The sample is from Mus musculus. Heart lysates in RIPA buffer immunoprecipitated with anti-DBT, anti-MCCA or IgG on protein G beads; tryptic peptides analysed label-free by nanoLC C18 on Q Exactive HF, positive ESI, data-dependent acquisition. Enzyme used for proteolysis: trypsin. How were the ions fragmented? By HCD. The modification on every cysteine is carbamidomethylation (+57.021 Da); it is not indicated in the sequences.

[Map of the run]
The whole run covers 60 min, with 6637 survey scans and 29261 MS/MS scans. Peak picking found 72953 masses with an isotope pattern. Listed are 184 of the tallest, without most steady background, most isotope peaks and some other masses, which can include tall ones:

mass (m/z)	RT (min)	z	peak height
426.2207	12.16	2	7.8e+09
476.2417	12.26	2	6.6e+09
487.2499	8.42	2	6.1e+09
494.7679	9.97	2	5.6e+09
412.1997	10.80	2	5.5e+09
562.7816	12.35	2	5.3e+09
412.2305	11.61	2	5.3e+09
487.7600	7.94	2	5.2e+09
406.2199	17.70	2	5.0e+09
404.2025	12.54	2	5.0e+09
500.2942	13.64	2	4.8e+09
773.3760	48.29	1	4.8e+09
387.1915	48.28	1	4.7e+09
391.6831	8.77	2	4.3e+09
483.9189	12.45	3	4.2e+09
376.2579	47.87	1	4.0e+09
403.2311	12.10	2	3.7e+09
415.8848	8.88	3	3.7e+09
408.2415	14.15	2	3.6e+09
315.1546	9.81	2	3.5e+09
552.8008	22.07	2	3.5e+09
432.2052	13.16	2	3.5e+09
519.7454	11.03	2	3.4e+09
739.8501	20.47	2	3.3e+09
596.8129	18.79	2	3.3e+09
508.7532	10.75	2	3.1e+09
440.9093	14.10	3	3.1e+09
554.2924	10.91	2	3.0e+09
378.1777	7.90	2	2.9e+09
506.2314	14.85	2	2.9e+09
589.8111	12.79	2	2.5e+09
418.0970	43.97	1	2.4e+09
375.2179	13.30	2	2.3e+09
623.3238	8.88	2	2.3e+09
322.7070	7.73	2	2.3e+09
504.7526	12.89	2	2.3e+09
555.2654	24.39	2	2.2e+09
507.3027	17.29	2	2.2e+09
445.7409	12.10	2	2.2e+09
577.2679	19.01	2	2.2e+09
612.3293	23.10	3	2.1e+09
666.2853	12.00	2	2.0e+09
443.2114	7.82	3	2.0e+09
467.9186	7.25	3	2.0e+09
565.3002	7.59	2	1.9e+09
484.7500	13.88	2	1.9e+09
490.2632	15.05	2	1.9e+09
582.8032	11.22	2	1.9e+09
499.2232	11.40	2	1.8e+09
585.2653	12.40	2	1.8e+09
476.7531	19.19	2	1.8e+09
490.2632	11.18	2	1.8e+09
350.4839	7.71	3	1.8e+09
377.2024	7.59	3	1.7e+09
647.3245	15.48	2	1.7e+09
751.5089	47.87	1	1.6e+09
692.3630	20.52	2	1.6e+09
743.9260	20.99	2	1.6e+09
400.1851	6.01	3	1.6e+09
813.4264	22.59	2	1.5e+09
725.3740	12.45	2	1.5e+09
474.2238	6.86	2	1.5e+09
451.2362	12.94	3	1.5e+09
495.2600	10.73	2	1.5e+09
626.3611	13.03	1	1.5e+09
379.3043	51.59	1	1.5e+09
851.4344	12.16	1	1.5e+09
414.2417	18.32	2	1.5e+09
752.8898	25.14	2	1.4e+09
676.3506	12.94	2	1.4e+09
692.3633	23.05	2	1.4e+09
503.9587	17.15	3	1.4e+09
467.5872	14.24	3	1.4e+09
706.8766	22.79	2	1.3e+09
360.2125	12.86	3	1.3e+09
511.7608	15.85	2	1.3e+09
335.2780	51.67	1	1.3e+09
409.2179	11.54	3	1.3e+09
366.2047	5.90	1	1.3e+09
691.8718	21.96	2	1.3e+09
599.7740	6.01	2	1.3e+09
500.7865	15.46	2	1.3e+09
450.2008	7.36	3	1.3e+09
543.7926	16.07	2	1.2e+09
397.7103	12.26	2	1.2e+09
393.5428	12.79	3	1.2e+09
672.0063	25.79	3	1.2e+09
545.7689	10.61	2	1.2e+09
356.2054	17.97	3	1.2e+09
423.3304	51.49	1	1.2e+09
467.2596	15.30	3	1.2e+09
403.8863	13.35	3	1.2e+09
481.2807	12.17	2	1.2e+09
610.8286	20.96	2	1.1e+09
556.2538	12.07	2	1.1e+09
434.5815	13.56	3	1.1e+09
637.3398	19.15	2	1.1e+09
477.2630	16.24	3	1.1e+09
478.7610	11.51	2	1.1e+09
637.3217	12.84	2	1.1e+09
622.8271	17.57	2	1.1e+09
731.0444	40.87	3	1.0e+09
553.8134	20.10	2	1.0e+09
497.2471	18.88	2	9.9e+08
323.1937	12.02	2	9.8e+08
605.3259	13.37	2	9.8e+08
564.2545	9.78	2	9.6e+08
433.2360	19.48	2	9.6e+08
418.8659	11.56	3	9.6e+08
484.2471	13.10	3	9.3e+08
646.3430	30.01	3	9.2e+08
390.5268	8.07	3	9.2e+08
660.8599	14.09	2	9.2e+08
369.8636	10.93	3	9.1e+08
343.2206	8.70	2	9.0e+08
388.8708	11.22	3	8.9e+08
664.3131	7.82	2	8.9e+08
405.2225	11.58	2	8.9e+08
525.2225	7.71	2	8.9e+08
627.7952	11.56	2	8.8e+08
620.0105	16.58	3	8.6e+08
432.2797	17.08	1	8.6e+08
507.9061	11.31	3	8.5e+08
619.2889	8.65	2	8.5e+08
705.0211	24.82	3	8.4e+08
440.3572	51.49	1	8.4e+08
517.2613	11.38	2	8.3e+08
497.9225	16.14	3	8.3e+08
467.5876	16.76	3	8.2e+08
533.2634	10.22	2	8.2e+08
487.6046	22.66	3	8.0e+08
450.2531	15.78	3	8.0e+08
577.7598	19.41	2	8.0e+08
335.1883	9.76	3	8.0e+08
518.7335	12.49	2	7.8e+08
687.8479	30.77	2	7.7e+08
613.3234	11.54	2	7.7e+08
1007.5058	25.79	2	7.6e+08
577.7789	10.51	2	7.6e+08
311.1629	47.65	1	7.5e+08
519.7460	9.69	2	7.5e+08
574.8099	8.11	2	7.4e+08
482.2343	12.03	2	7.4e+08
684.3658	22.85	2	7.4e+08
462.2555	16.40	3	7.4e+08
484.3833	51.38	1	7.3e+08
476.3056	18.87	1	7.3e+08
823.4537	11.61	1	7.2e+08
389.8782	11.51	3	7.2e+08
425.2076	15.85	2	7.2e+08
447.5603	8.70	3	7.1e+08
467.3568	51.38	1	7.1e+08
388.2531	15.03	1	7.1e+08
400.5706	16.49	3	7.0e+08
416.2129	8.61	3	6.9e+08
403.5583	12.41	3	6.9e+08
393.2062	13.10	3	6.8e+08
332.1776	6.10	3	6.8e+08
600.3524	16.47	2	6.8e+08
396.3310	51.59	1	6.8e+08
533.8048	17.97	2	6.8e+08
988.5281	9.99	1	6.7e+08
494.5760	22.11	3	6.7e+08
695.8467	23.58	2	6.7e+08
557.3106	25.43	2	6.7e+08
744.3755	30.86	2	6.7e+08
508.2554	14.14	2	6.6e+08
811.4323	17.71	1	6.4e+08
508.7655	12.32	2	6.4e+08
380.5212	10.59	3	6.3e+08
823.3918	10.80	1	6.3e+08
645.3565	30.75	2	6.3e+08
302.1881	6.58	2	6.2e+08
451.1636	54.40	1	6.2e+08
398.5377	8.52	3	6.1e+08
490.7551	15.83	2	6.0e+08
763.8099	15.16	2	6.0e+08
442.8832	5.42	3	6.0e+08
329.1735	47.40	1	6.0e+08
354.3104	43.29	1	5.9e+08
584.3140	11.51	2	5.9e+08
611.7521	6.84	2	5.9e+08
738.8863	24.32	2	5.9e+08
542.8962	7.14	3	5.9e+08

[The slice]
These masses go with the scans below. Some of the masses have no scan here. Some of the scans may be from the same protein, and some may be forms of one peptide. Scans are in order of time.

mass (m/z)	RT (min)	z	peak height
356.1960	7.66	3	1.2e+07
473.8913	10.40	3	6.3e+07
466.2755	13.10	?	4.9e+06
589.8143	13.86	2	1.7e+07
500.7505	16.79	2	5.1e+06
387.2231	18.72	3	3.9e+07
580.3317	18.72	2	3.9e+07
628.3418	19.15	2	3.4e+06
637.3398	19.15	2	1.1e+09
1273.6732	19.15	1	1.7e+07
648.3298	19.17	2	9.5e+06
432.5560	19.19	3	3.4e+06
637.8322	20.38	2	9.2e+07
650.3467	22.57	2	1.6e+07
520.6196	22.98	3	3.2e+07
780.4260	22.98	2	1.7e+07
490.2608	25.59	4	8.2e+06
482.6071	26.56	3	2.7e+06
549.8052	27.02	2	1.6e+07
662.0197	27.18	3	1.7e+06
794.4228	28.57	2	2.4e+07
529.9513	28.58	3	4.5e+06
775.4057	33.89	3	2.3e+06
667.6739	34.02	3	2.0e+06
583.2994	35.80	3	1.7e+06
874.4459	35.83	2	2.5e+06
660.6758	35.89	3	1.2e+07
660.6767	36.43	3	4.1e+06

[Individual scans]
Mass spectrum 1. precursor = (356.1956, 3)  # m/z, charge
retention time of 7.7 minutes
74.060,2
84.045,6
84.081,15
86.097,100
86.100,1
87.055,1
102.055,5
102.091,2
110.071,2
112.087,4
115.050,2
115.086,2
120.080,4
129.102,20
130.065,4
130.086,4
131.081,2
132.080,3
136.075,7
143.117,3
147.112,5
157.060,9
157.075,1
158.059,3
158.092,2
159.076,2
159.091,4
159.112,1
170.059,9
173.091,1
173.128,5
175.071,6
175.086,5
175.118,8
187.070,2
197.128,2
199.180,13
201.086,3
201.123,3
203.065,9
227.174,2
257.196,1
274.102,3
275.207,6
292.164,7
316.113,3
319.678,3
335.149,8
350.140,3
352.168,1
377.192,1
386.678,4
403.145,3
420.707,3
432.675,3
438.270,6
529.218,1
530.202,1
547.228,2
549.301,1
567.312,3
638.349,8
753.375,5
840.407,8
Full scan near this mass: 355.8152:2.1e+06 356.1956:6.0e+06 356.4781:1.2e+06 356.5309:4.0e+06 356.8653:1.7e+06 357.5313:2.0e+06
Identified fragments: y1^2 74.060, Imm-E-H2O 84.045, Imm-K-NH3 84.081, Imm-L/I 86.097, Imm-E 102.055, y1-H2O 129.102, y1-NH3 130.086, Imm-Y 136.075, y1 147.112, internal DA-CO 159.076, internal AE-CO 173.091, internal IS-CO 173.128, internal SD-CO 175.071, internal DA 187.070, a2 199.180, internal AE 201.086, internal IS 201.123, internal SD 203.065, b2 227.174, y2-H2O 257.196, internal SDA 274.102, y2 275.207, internal YK 292.164, internal DAE 316.113, y5^2 319.678, y6^2 377.192, internal SDAE 403.145, y7^2 420.707, y3 438.270, y4-H2O 549.301, y4 567.312, y5 638.349, y6 753.375, y7 840.407
Candidate: IISDAEYKK (almost certain)
From: Nebulette (Nebl, B7ZCI2)

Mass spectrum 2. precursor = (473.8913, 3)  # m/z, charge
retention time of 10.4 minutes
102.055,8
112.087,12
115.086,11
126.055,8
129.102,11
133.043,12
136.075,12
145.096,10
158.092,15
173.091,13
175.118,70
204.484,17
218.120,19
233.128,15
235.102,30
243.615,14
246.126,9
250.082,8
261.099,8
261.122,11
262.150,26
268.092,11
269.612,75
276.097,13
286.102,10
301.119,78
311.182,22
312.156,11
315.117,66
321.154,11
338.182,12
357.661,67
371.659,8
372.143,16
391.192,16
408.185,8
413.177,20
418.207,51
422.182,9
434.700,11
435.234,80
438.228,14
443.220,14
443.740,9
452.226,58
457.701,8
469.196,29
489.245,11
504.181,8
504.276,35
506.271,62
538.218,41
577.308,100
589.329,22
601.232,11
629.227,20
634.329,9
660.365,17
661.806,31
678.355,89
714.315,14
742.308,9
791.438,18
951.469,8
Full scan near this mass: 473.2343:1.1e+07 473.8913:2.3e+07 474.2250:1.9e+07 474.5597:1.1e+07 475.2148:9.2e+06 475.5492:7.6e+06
Identified fragments: none
Candidate: no peptide assigned

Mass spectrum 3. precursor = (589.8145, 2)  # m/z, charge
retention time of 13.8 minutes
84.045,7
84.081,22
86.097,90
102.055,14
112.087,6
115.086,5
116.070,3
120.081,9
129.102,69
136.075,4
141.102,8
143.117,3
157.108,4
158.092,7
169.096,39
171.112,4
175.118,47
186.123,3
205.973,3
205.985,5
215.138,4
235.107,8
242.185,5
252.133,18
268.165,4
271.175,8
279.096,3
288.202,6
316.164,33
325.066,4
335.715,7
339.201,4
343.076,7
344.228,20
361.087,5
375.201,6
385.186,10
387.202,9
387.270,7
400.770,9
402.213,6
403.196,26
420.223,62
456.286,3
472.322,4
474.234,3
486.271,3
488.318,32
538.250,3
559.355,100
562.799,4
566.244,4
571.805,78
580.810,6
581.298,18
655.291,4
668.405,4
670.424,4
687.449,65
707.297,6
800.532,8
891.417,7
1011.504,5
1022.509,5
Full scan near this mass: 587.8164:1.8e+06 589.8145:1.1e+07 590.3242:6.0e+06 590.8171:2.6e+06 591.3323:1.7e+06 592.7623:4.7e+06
Identified fragments: Imm-E-H2O 84.045, Imm-L/I 86.097, Imm-E 102.055, Imm-R-NH3 112.087, y1-H2O 157.108, y1-NH3 158.092, y1 175.118, y2-NH3 271.175, y2 288.202, y4 472.322, p-H2O^2 580.810, p-NH3^2 581.298, b6 707.297, b8 891.417, y9 1022.509
Candidate: RQAEAELALR plus a sodium ion in place of a proton (+21.982 Da), site not determined (less likely)
From: Plectin (Plec, Q9QXS1), if the peptide is right

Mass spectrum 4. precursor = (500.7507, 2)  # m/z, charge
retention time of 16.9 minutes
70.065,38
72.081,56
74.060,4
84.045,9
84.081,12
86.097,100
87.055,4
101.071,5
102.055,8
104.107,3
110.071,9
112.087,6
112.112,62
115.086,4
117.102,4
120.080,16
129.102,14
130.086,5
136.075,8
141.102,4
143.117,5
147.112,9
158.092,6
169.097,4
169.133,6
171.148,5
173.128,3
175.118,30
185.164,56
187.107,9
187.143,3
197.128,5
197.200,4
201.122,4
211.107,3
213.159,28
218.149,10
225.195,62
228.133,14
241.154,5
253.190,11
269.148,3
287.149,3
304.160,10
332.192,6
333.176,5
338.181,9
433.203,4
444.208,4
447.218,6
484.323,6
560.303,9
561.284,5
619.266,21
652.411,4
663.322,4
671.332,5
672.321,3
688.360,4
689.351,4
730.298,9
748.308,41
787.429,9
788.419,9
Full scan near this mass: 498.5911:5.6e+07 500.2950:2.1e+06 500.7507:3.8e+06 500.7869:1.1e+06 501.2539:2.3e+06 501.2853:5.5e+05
Identified fragments: Imm-E-H2O 84.045, Imm-L/I 86.097, Imm-E 102.055, Imm-R-NH3 112.087, a1 112.112, y1-NH3 158.092, y1 175.118, a2 225.195, b2 253.190, y2 304.160, y3 433.203, y5 619.266, y6-H2O 730.298, y6 748.308
Candidate: (+26)-LLEGEEER (more likely than not)
From: Lamin-B1 (Lmnb1, P14733) (or a close relative), if the peptide is right

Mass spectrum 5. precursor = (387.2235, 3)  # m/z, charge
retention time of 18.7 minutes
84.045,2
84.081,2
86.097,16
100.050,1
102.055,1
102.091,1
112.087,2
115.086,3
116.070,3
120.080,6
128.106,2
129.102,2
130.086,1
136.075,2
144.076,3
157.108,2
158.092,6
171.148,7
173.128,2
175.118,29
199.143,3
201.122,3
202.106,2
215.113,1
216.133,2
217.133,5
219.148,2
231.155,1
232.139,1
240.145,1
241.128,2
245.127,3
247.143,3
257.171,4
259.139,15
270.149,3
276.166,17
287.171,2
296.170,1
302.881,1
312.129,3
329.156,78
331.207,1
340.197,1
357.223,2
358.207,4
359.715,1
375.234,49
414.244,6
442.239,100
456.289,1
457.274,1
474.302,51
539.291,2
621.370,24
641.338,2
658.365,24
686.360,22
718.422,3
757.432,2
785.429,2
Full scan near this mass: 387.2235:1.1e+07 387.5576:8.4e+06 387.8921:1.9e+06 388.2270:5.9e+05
Identified fragments: Imm-L/I 86.097, Imm-R-NH3 112.087, Imm-F 120.080, y1-H2O 157.108, y1-NH3 158.092, internal VV-CO 171.148, internal VT-CO 173.128, y1 175.118, internal VV 199.143, internal VT 201.122, internal PF-CO 217.133, internal FV-CO 219.148, internal PF 245.127, internal FV 247.143, y2-NH3 259.139, b5^2 270.149, y2 276.166, b3-NH3 312.129, b3 329.156, y3-H2O 357.223, y3-NH3 358.207, y6^2 359.715, y3 375.234, a4 414.244, b4 442.239, y4-H2O 456.289, y4-NH3 457.274, y4 474.302, b5 539.291, y5 621.370, a6 658.365, b6 686.360, y6 718.422, a7 757.432, b7 785.429
Candidate: RGDLPFVVTR (almost certain)
From: Myosin-9 (Myh9, Q8VDD5)

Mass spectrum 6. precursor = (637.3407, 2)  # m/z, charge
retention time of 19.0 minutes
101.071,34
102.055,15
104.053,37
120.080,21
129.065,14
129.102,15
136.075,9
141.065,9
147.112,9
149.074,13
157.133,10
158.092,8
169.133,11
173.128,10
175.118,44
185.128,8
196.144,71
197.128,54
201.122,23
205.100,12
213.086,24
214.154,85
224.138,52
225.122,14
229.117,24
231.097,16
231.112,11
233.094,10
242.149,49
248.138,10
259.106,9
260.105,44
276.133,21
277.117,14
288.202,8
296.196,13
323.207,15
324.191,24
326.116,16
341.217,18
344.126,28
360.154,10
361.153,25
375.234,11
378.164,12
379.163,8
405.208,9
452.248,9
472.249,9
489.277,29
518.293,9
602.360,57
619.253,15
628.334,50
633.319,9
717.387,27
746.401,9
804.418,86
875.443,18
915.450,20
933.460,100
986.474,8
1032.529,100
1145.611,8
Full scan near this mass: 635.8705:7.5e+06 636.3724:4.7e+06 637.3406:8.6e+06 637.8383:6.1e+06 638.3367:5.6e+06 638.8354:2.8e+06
Identified fragments: a1 101.071, Imm-E 102.055, y1-NH3 158.092, internal SL-CO 173.128, y1 175.118, internal SL 201.122, a2 214.154, b2-H2O 224.138, b2-NH3 225.122, internal VE 229.117, b2 242.149, y2 288.202, b3-H2O 323.207, b3-NH3 324.191, b3 341.217, y3 375.234, b4-H2O 452.248, y4-NH3 472.249, y4 489.277, y5 602.360, p-H2O^2 628.334, y6 717.387, y7 804.418, y8-H2O 915.450, y8 933.460, b9 986.474, y9 1032.529, y10 1145.611
Candidate: QLVESDINSLR (almost certain)

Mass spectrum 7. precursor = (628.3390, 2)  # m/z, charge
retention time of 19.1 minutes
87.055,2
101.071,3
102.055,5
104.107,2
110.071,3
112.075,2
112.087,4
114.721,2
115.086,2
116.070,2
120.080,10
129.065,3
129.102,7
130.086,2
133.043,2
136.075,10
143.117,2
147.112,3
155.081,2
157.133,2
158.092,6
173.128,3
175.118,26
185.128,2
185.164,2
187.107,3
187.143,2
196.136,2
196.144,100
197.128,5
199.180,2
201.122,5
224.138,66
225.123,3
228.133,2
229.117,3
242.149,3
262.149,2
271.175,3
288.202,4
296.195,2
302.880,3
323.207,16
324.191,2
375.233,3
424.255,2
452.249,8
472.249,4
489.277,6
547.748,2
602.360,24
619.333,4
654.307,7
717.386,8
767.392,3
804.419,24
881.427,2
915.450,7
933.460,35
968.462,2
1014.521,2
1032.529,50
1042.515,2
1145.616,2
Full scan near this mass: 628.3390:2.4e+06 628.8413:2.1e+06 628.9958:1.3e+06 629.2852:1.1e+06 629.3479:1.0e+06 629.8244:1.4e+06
Identified fragments: none
Candidate: unknown

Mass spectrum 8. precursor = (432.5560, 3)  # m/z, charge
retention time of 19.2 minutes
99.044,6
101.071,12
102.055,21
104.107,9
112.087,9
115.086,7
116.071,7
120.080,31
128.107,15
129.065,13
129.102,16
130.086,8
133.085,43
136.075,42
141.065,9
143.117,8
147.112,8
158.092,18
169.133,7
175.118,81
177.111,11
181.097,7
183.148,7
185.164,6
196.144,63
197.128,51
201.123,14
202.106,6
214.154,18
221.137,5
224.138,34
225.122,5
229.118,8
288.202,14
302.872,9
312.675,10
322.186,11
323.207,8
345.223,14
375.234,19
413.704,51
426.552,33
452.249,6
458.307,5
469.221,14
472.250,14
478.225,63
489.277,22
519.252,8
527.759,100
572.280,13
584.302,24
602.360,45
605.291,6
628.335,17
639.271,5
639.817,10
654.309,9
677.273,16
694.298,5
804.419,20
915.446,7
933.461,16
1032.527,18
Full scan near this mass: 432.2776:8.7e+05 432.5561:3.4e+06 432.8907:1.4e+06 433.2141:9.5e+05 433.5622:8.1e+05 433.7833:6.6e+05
Compared with scan 6, this peptide measures about 21.98 Da heavier. Shared peaks include scan 6's y1, y2, y3, y4, y5 and y7.
Identified fragments: a1 101.071, Imm-R-NH3 112.087, y1-NH3 158.092, y1 175.118, internal SL 201.123, a2 214.154, b2-H2O 224.138, b2-NH3 225.122, internal DI 229.118, y2 288.202, b3-H2O 323.207, y3 375.234, p-H2O^3 426.552, y8-H2O^2 469.221, y4-NH3 472.250, y8^2 478.225, y4 489.277, y9^2 527.759, y10^2 584.302, y5 602.360, b6-NH3 677.273, b6 694.298, y7 804.419
Candidate: QLVESDINSLR with a sodium ion in place of a proton (+21.982 Da); the site is not settled (highly likely)

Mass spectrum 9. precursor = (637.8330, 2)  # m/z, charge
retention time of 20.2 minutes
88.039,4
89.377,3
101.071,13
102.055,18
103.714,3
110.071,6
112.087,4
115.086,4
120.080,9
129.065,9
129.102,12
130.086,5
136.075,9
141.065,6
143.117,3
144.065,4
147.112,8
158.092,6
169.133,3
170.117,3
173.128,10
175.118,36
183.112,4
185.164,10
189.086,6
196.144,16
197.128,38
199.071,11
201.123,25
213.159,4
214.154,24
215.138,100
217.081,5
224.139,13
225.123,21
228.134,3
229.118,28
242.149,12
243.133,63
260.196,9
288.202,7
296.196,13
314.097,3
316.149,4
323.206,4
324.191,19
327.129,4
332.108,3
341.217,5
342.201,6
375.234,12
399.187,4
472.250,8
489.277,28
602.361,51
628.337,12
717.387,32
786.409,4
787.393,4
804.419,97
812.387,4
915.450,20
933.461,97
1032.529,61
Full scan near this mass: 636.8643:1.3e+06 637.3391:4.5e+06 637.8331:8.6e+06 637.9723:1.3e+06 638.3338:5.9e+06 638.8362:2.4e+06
Identified fragments: Imm-D 88.039, a1 101.071, Imm-E 102.055, Imm-R-NH3 112.087, y1-NH3 158.092, internal SL-CO 173.128, y1 175.118, internal SL-H2O 183.112, internal LV-CO 185.164, internal ES-CO 189.086, internal ES-H2O 199.071, internal SL 201.123, internal LV 213.159, a2 214.154, internal ES 217.081, b2-H2O 224.139, b2-NH3 225.123, internal IN 228.134, internal VE 229.118, b2 242.149, y2 288.202, internal ESD-H2O 314.097, internal VES 316.149, b3-H2O 323.206, b3-NH3 324.191, internal ESD 332.108, b3 341.217, internal LVE 342.201, y3 375.234, y4-NH3 472.250, y4 489.277, y5 602.361, p-H2O^2 628.337, y6 717.387, y7-H2O 786.409, y7-NH3 787.393, y7 804.419, y8-H2O 915.450, y8 933.461, y9 1032.529
Candidate: QLVESDINSLR as its M+1 isotope (more likely than not); else Q(deam)LVESDINSLR (less likely)
Either deamidation, or the instrument picked a heavier isotope.

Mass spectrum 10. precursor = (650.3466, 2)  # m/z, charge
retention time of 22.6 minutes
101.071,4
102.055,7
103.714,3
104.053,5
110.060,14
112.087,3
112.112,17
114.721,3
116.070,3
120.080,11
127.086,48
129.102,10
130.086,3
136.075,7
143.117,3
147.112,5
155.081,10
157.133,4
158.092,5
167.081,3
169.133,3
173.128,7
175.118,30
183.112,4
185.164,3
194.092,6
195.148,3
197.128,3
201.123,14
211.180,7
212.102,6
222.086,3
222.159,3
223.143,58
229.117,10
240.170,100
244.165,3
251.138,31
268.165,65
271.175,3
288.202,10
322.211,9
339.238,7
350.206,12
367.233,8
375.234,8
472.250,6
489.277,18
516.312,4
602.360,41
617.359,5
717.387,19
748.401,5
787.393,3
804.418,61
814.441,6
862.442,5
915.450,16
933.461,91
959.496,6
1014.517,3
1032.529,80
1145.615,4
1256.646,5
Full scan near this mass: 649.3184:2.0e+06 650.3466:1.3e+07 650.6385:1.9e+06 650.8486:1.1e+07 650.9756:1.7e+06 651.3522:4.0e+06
Relative to scan 6, this peptide measures about 26.01 Da heavier. The peaks in common include scan 6's y3, y4, y5, y6, y7, y8, y9 and y10. Moved by the same mass: scan 6's b2 to 268.165, b3 to 367.233.
Identified fragments: Imm-Q 101.071, Imm-E 102.055, Imm-R-NH3 112.087, a1 127.086, b1 155.081, y1-NH3 158.092, internal SL-CO 173.128, y1 175.118, internal SL-H2O 183.112, internal SL 201.123, internal VE 229.117, a2 240.170, b2-NH3 251.138, b2 268.165, y2-NH3 271.175, y2 288.202, a3 339.238, b3-NH3 350.206, b3 367.233, y3 375.234, y4-NH3 472.250, y4 489.277, y5 602.360, y6 717.387, y7-NH3 787.393, y7 804.418, y8-H2O 915.450, y8 933.461, y9-H2O 1014.517, y9 1032.529, y10 1145.615
Candidate: (+26)-QLVESDINSLR (highly likely)

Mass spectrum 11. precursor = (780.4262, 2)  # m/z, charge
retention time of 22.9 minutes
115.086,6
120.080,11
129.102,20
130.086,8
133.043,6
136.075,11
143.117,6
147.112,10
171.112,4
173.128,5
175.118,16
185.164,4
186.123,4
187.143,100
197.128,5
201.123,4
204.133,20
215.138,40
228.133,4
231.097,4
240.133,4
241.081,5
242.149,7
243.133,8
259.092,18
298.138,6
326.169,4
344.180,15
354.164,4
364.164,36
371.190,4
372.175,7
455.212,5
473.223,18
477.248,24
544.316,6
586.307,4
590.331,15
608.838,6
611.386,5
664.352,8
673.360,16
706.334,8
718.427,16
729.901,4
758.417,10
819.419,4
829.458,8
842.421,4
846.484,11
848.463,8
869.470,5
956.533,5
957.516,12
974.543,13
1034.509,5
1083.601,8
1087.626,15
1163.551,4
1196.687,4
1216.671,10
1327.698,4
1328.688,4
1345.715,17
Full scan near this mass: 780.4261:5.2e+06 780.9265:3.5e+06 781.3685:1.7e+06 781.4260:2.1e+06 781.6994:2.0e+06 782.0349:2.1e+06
Identified fragments: y1-H2O 129.102, y1-NH3 130.086, Imm-C(cam) 133.043, y1 147.112, y2-H2O 186.123, a2 187.143, b2-H2O 197.128, y2 204.133, b2 215.138, internal EE-CO 231.097, internal EE-H2O 241.081, internal LQ 242.149, internal IE 243.133, internal EE 259.092, b3-H2O 326.169, b3 344.180, internal IEE-H2O 354.164, y3 364.164, internal ELQ 371.190, internal IEE 372.175, b4-H2O 455.212, b4 473.223, y4 477.248, y9^2 544.316, b5 586.307, y5 590.331, y10^2 608.838, y11-H2O^2 664.352, y11^2 673.360, y6 718.427, y12^2 729.901, y7-NH3 829.458, b7 842.421, y7 846.484, y8-NH3 957.516, y8 974.543, b9 1083.601, y9 1087.626, b10 1196.687, y10 1216.671, y11-H2O 1327.698, y11-NH3 1328.688, y11 1345.715
Candidate: TIEELQQKILCGK (almost certain)

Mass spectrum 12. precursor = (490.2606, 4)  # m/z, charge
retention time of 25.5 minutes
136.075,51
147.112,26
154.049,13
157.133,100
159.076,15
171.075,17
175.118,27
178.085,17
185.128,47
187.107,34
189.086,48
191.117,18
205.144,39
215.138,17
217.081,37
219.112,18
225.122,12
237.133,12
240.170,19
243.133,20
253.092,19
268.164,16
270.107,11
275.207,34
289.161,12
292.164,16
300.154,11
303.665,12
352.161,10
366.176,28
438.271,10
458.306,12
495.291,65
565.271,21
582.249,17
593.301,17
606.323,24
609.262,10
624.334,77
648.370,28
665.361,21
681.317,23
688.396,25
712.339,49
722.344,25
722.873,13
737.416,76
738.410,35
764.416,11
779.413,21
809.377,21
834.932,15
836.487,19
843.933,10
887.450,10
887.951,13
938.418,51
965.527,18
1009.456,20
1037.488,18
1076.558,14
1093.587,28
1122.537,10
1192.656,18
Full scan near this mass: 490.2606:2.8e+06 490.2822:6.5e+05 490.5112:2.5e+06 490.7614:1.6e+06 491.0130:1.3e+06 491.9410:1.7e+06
Identified fragments: Imm-Y 136.075, y1 147.112, a2 157.133, internal AS 159.076, b2 185.128, internal SE-CO 189.086, internal EL-CO 215.138, internal SE 217.081, internal EL-H2O 225.122, internal HV 237.133, internal EL 243.133, internal DH 253.092, y2 275.207, internal YK 292.164, internal LEG 300.154, y5-H2O^2 303.665, internal DHV 352.161, internal LDH 366.176, y3 438.271, y4 495.291, y5-H2O 606.323, y5 624.334, y11^2 665.361, y12^2 722.873, y6 737.416, y13^2 779.413, y14-H2O^2 834.932, y7 836.487, y14^2 843.933, y15^2 887.450, y15^2 M+1 887.951, y8 965.527, y9-NH3 1076.558, y9 1093.587, b10 1122.537, y10 1192.656
Candidate: LASELDHVQEVLEGYKK (almost certain)

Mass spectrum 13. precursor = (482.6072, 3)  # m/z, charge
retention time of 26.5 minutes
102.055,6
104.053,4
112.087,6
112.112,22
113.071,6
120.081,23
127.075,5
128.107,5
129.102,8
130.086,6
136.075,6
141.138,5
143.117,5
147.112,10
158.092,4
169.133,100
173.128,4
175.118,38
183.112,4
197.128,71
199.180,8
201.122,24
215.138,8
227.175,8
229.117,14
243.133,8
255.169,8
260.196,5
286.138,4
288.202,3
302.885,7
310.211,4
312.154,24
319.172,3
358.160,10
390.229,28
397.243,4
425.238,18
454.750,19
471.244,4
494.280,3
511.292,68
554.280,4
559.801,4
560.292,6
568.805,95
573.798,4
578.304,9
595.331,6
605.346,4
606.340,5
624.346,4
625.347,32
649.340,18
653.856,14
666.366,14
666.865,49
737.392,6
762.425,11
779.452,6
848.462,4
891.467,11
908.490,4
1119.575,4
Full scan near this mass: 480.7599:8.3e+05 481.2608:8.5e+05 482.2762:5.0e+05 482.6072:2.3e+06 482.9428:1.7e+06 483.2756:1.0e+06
Identified fragments: Imm-E 102.055, Imm-R-NH3 112.087, a1 112.112, Imm-Y 136.075, y1-NH3 158.092, a2 169.133, y1 175.118, b2 197.128, internal LD-CO 201.122, internal IE-CO 215.138, internal LD 229.117, internal IE 243.133, internal GLD 286.138, b3 310.211, internal DIE 358.160, y6^2 390.229, a4 397.243, b4 425.238, y7^2 454.750, internal LDIE 471.244, y3 494.280, y8^2 511.292, y9-H2O^2 559.801, y9-NH3^2 560.292, y9^2 568.805, y4-NH3 578.304, y4 595.331, y10^2 625.347, y5-NH3 649.340, y11^2 653.856, y5 666.366, y6 779.452, y7-NH3 891.467, y7 908.490, y9-NH3 1119.575
Candidate: (+26)-LGLDIEIATYRR (highly likely)

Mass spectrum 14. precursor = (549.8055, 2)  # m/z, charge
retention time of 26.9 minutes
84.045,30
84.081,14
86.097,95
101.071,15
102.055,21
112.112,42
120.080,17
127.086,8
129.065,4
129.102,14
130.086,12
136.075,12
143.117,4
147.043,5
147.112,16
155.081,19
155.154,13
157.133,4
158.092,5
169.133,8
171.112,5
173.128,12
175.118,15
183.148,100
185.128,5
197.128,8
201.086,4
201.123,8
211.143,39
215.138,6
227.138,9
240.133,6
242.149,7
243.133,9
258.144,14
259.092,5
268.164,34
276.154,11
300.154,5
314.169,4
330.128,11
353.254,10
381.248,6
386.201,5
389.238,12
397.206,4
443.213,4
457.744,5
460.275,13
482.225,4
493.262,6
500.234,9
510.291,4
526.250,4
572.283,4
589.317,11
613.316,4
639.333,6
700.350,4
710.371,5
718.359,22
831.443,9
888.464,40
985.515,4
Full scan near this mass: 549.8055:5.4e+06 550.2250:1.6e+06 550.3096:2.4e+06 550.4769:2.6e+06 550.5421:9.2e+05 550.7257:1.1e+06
Identified fragments: none
Candidate: none found

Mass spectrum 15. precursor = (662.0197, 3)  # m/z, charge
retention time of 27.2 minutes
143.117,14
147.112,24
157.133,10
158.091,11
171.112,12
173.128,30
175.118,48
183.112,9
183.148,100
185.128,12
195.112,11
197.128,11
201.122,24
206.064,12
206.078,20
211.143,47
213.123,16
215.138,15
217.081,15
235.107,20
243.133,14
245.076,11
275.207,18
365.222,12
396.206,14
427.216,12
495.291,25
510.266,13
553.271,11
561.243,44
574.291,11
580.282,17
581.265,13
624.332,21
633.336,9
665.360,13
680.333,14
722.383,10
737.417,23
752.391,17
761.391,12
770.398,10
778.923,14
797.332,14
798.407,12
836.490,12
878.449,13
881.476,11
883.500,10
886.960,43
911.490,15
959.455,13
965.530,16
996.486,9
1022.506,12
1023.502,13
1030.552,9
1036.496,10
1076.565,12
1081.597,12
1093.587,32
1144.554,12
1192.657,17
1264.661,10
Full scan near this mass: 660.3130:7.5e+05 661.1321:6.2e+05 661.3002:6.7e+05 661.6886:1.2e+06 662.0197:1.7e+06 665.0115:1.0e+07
Relative to scan 12, the neutral mass is about 26.02 Da heavier. The peaks in common include scan 12's y4, y5, y6, y7, y8, y9, y10 and y11^2.
Identified fragments: y1 147.112, a2 183.148, b2 211.143, y2 275.207, b4 427.216, y4 495.291, b9^2 510.266, y5 624.332, y11^2 665.360, y6 737.417, y7 836.490, y15-H2O^2 878.449, y8 965.530, y9-NH3 1076.565, y9 1093.587, y10 1192.657
Candidate: (+26)-LASELDHVQEVLEGYKK (highly likely)

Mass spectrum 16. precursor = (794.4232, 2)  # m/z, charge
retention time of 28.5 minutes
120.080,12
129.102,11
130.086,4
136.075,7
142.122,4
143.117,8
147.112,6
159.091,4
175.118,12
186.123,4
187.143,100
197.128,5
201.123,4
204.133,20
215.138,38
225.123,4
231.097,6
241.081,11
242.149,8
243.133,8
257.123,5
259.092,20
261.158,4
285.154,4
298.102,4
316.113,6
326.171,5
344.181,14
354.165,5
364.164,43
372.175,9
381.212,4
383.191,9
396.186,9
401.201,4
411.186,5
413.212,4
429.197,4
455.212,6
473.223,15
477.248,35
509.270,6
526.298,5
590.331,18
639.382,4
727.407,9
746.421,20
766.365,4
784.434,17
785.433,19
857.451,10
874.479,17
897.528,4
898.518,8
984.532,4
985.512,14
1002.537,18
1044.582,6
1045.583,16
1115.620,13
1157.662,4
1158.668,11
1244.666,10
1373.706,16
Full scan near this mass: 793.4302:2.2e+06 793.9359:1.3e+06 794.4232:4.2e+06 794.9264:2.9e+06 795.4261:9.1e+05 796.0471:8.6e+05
Relative to scan 11, this peptide measures about 27.99 Da heavier. Shared peaks include that scan's b2, b3, b4, y1, y2, y3, y4 and y5. Shifted by that mass: that scan's y6 to 746.421, y7 to 874.479, y8 to 1002.537, y9 to 1115.620, y10 to 1244.666.
Identified fragments: y1-H2O 129.102, y1-NH3 130.086, y1 147.112, y2-H2O 186.123, a2 187.143, b2-H2O 197.128, y2 204.133, b2 215.138, internal IE-H2O 225.123, internal EE-CO 231.097, internal EE-H2O 241.081, internal LQ 242.149, internal IE 243.133, internal QQ 257.123, internal EE 259.092, internal QK(fo) 285.154, b3-H2O 326.171, b3 344.181, internal IEE-H2O 354.165, y3 364.164, internal IEE 372.175, internal QQK(fo) 413.212, b4-H2O 455.212, b4 473.223, y4 477.248, internal LQQK(fo) 526.298, y5 590.331, y6 746.421, y7-NH3 857.451, y7 874.479, y8-NH3 985.512, y8 1002.537, y9 1115.620, y10 1244.666, y11 1373.706
Candidate: TIEELQQK(fo)ILCGK (highly likely)

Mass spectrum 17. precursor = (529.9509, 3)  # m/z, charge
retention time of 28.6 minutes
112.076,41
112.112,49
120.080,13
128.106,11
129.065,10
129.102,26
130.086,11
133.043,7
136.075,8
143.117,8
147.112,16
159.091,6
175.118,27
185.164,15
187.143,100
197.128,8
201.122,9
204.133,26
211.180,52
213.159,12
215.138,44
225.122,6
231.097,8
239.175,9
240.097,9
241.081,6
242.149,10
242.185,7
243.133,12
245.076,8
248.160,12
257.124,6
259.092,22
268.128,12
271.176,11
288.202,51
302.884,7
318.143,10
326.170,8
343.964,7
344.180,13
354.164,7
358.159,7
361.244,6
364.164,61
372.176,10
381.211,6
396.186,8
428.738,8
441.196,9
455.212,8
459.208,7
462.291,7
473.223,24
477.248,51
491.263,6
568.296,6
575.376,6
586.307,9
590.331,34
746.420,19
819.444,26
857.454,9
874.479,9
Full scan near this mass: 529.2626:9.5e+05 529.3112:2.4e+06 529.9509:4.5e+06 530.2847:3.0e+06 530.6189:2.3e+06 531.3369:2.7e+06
The same neutral mass as scan 16, at another charge and at about the same time. Recurring here: scan 16's b4, y1, y2, y3, y4, y5, y6 and y7.
Identified fragments: y1-H2O 129.102, y1-NH3 130.086, Imm-C(cam) 133.043, y1 147.112, a2 187.143, b2-H2O 197.128, y2 204.133, b2 215.138, internal IE-H2O 225.122, internal EE-CO 231.097, internal EE-H2O 241.081, internal LQ 242.149, internal IE 243.133, internal QQ 257.124, internal EE 259.092, b3-H2O 326.170, b3 344.180, internal IEE-H2O 354.164, y3 364.164, internal IEE 372.176, b4-H2O 455.212, b4 473.223, y4 477.248, b5-H2O 568.296, b5 586.307, y5 590.331, y6 746.420, y7-NH3 857.454, y7 874.479
Candidate: TIEELQQK(fo)ILCGK (highly likely)

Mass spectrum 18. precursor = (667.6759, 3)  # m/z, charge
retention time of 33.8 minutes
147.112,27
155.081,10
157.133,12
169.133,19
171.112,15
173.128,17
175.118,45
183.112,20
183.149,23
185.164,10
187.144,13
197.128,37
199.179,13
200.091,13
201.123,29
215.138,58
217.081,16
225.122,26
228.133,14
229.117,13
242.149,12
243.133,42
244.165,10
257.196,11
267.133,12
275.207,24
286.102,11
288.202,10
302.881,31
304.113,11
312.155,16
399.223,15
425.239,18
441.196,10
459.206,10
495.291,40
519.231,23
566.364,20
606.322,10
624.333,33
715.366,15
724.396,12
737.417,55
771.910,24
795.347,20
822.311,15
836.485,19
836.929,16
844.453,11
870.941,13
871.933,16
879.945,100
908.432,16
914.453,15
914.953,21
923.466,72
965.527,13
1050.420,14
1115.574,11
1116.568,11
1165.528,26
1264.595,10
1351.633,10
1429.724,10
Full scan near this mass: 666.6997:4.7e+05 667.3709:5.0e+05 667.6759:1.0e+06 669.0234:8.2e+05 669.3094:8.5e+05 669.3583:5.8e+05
Compared with scan 12, the neutral mass is about 42.99 Da heavier. The peaks in common include scan 12's y1, y2, y4, y5, y6, y7 and y8.
Identified fragments: y1 147.112, b2 228.133, y2-H2O 257.196, y2 275.207, internal VLEG 399.223, y4 495.291, y5-H2O 606.322, y5 624.333, y6 737.417, y7 836.485, y16-NH3^2 914.453, y16-NH3^2 M+1 914.953, y8 965.527
Candidate: (carb)-LASELDHVQEVLEGYKK (highly likely)

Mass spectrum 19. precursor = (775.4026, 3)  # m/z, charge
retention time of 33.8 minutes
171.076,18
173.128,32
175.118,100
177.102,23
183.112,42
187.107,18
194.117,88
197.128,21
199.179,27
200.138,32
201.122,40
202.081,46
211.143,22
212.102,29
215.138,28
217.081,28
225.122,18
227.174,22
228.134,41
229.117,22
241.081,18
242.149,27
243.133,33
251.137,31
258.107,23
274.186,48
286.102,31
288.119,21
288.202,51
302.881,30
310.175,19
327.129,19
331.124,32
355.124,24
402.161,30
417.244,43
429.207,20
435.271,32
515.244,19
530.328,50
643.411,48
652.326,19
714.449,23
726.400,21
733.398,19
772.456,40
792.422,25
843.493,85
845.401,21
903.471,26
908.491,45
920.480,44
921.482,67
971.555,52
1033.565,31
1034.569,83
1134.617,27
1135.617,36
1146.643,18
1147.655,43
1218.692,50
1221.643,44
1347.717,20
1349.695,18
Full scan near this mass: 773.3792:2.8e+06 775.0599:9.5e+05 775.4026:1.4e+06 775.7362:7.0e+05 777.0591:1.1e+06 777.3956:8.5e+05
Identified fragments: y1 175.118, b2-NH3 241.081, b2 258.107, y2 288.202, y6 772.456, y7 843.493, y8 971.555, y18^2 1033.565
Candidate: QEQIQAVPIANCQAAREQLR as its M+1 isotope (less likely)
From: Plectin (Plec, Q9QXS1), if the peptide is right

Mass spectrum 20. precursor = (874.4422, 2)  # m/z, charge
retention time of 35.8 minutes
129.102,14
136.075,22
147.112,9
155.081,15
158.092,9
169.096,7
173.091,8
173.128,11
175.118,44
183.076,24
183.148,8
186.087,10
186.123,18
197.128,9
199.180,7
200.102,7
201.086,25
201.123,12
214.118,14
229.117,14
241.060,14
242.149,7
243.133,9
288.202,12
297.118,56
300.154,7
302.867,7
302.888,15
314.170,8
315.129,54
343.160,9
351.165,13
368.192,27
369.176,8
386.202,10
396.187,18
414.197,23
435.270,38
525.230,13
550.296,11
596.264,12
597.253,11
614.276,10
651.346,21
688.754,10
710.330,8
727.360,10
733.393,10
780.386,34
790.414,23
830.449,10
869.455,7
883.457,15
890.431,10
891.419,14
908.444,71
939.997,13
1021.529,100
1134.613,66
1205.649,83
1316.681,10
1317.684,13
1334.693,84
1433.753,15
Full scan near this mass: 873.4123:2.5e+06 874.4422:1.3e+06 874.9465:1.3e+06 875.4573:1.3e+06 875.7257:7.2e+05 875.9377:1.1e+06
Identified fragments: y1-NH3 158.092, a2 173.091, y1 175.118, b2-H2O 183.076, internal AN 186.087, internal NV-CO 186.123, b2 201.086, internal VE-CO 201.123, internal NV 214.118, internal VE 229.117, internal IQ 242.149, y2 288.202, b3-H2O 297.118, internal VEA 300.154, internal EAL 314.170, b3 315.129, internal NVE 343.160, a4 386.202, b4-H2O 396.187, b4 414.197, y3 435.270, b5-H2O 525.230, y4 550.296, b6-H2O 596.264, b6-NH3 597.253, b6 614.276, y5 651.346, b7-NH3 710.330, b7 727.360, y6 780.386, y7-H2O 890.431, y7-NH3 891.419, y7 908.444, y8 1021.529, y9 1134.613, y10 1205.649, y11-H2O 1316.681, y11-H2O M+1 1317.684, y11 1334.693, y12 1433.753
Candidate: EANVEALIQETDFLR (almost certain)

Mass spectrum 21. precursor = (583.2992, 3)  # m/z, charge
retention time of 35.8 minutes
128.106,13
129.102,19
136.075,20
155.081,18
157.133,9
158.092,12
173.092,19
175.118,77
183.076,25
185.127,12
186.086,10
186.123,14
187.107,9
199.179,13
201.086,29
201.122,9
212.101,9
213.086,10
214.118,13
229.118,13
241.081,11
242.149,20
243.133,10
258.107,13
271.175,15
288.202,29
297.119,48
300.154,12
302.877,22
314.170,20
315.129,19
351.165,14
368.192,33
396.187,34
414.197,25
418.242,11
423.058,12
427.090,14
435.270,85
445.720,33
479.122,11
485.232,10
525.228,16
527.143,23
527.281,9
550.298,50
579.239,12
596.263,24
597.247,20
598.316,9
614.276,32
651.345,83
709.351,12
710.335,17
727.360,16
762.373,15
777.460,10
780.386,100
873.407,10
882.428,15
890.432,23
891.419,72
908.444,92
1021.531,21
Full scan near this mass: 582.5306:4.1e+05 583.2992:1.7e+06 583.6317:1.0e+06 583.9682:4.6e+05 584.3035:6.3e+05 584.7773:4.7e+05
The same neutral mass as scan 20, at another charge and at about the same time. The peaks in common include scan 20's y1, y2, y3, y4, y5, y6, y7 and y8.
Identified fragments: internal AL-CO 157.133, y1-NH3 158.092, a2 173.092, y1 175.118, b2-H2O 183.076, internal AL 185.127, internal AN 186.086, internal NV-CO 186.123, b2 201.086, internal VE-CO 201.122, internal NV 214.118, internal VE 229.118, internal IQ 242.149, internal QE 258.107, y2-NH3 271.175, y2 288.202, b3-H2O 297.119, internal VEA 300.154, internal EAL 314.170, b3 315.129, b4-H2O 396.187, b4 414.197, y3-NH3 418.242, y3 435.270, y7-H2O^2 445.720, b5-H2O 525.228, y4 550.298, b6-H2O 596.263, b6-NH3 597.247, b6 614.276, y5 651.345, b7-H2O 709.351, b7-NH3 710.335, b7 727.360, y6-H2O 762.373, y6 780.386, y7-H2O 890.432, y7-NH3 891.419, y7 908.444, y8 1021.531
Candidate: EANVEALIQETDFLR (almost certain)

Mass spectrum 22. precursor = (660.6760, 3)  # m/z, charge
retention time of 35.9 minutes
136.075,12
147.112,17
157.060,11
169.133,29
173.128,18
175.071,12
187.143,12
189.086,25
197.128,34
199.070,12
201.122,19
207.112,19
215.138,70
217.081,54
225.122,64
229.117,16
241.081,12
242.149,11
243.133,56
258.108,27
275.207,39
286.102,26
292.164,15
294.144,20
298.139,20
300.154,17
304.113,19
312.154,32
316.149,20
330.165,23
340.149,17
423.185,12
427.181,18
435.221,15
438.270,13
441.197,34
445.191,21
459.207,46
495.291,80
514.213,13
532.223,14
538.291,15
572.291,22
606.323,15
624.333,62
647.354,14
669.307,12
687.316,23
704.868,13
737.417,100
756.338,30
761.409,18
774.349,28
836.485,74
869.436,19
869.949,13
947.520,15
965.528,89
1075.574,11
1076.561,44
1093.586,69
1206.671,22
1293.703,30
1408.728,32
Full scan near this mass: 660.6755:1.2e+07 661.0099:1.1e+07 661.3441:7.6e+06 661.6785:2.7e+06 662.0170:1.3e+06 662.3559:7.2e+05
Identified fragments: none
Candidate: not identified

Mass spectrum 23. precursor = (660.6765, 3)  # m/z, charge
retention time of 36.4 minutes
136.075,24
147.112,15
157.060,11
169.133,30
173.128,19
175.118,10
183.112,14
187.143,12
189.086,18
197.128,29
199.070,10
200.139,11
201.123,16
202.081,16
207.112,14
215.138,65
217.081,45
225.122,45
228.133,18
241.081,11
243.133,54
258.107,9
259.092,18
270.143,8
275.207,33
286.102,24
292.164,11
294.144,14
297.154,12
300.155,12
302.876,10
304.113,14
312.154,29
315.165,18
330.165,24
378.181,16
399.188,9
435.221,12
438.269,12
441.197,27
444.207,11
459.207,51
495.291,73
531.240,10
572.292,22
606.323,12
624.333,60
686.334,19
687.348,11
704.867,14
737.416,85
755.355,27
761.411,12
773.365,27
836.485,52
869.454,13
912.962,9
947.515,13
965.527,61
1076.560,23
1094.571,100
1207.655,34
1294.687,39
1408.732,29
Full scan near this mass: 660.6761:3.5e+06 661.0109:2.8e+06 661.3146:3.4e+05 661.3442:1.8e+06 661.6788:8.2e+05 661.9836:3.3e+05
Identified fragments: none
Candidate: no confident match

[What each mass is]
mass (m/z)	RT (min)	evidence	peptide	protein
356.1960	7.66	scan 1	IISDAEYKK	Nebl
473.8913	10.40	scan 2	unlabelled	-
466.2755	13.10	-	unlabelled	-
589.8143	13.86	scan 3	RQAEAELALR plus a sodium ion in place of a proton (+21.982 Da), site not determined (only a guess)	Plec, if the peptide is right
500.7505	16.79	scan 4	(+26)-LLEGEEER (uncertain)	Lmnb1 (or a close relative), if the peptide is right
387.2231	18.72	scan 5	RGDLPFVVTR	Myh9
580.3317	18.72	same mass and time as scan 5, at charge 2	RGDLPFVVTR	Myh9
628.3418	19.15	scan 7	unlabelled	-
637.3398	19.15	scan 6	QLVESDINSLR	-
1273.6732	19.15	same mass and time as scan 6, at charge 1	QLVESDINSLR	-
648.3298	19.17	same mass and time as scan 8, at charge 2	QLVESDINSLR, carrying a sodium ion in place of a proton (+21.982 Da) at an undetermined site	-
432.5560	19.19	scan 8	QLVESDINSLR with a sodium ion in place of a proton (+21.982 Da); the site is not settled	-
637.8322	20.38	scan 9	QLVESDINSLR as its M+1 isotope (uncertain)	-
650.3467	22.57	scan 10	(+26)-QLVESDINSLR	-
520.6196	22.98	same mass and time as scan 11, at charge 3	TIEELQQKILCGK	-
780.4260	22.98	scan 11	TIEELQQKILCGK	-
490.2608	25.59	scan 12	LASELDHVQEVLEGYKK	-
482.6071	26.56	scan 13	(+26)-LGLDIEIATYRR	-
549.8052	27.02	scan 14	unlabelled	-
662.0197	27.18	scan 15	(+26)-LASELDHVQEVLEGYKK	-
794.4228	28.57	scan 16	TIEELQQK(fo)ILCGK	-
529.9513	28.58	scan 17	TIEELQQK(fo)ILCGK	-
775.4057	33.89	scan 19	QEQIQAVPIANCQAAREQLR as its M+1 isotope (only a guess)	Plec, if the peptide is right
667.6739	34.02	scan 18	(carb)-LASELDHVQEVLEGYKK	-
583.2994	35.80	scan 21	EANVEALIQETDFLR	-
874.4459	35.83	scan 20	EANVEALIQETDFLR	-
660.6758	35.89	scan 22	unlabelled	-
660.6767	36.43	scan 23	unlabelled	-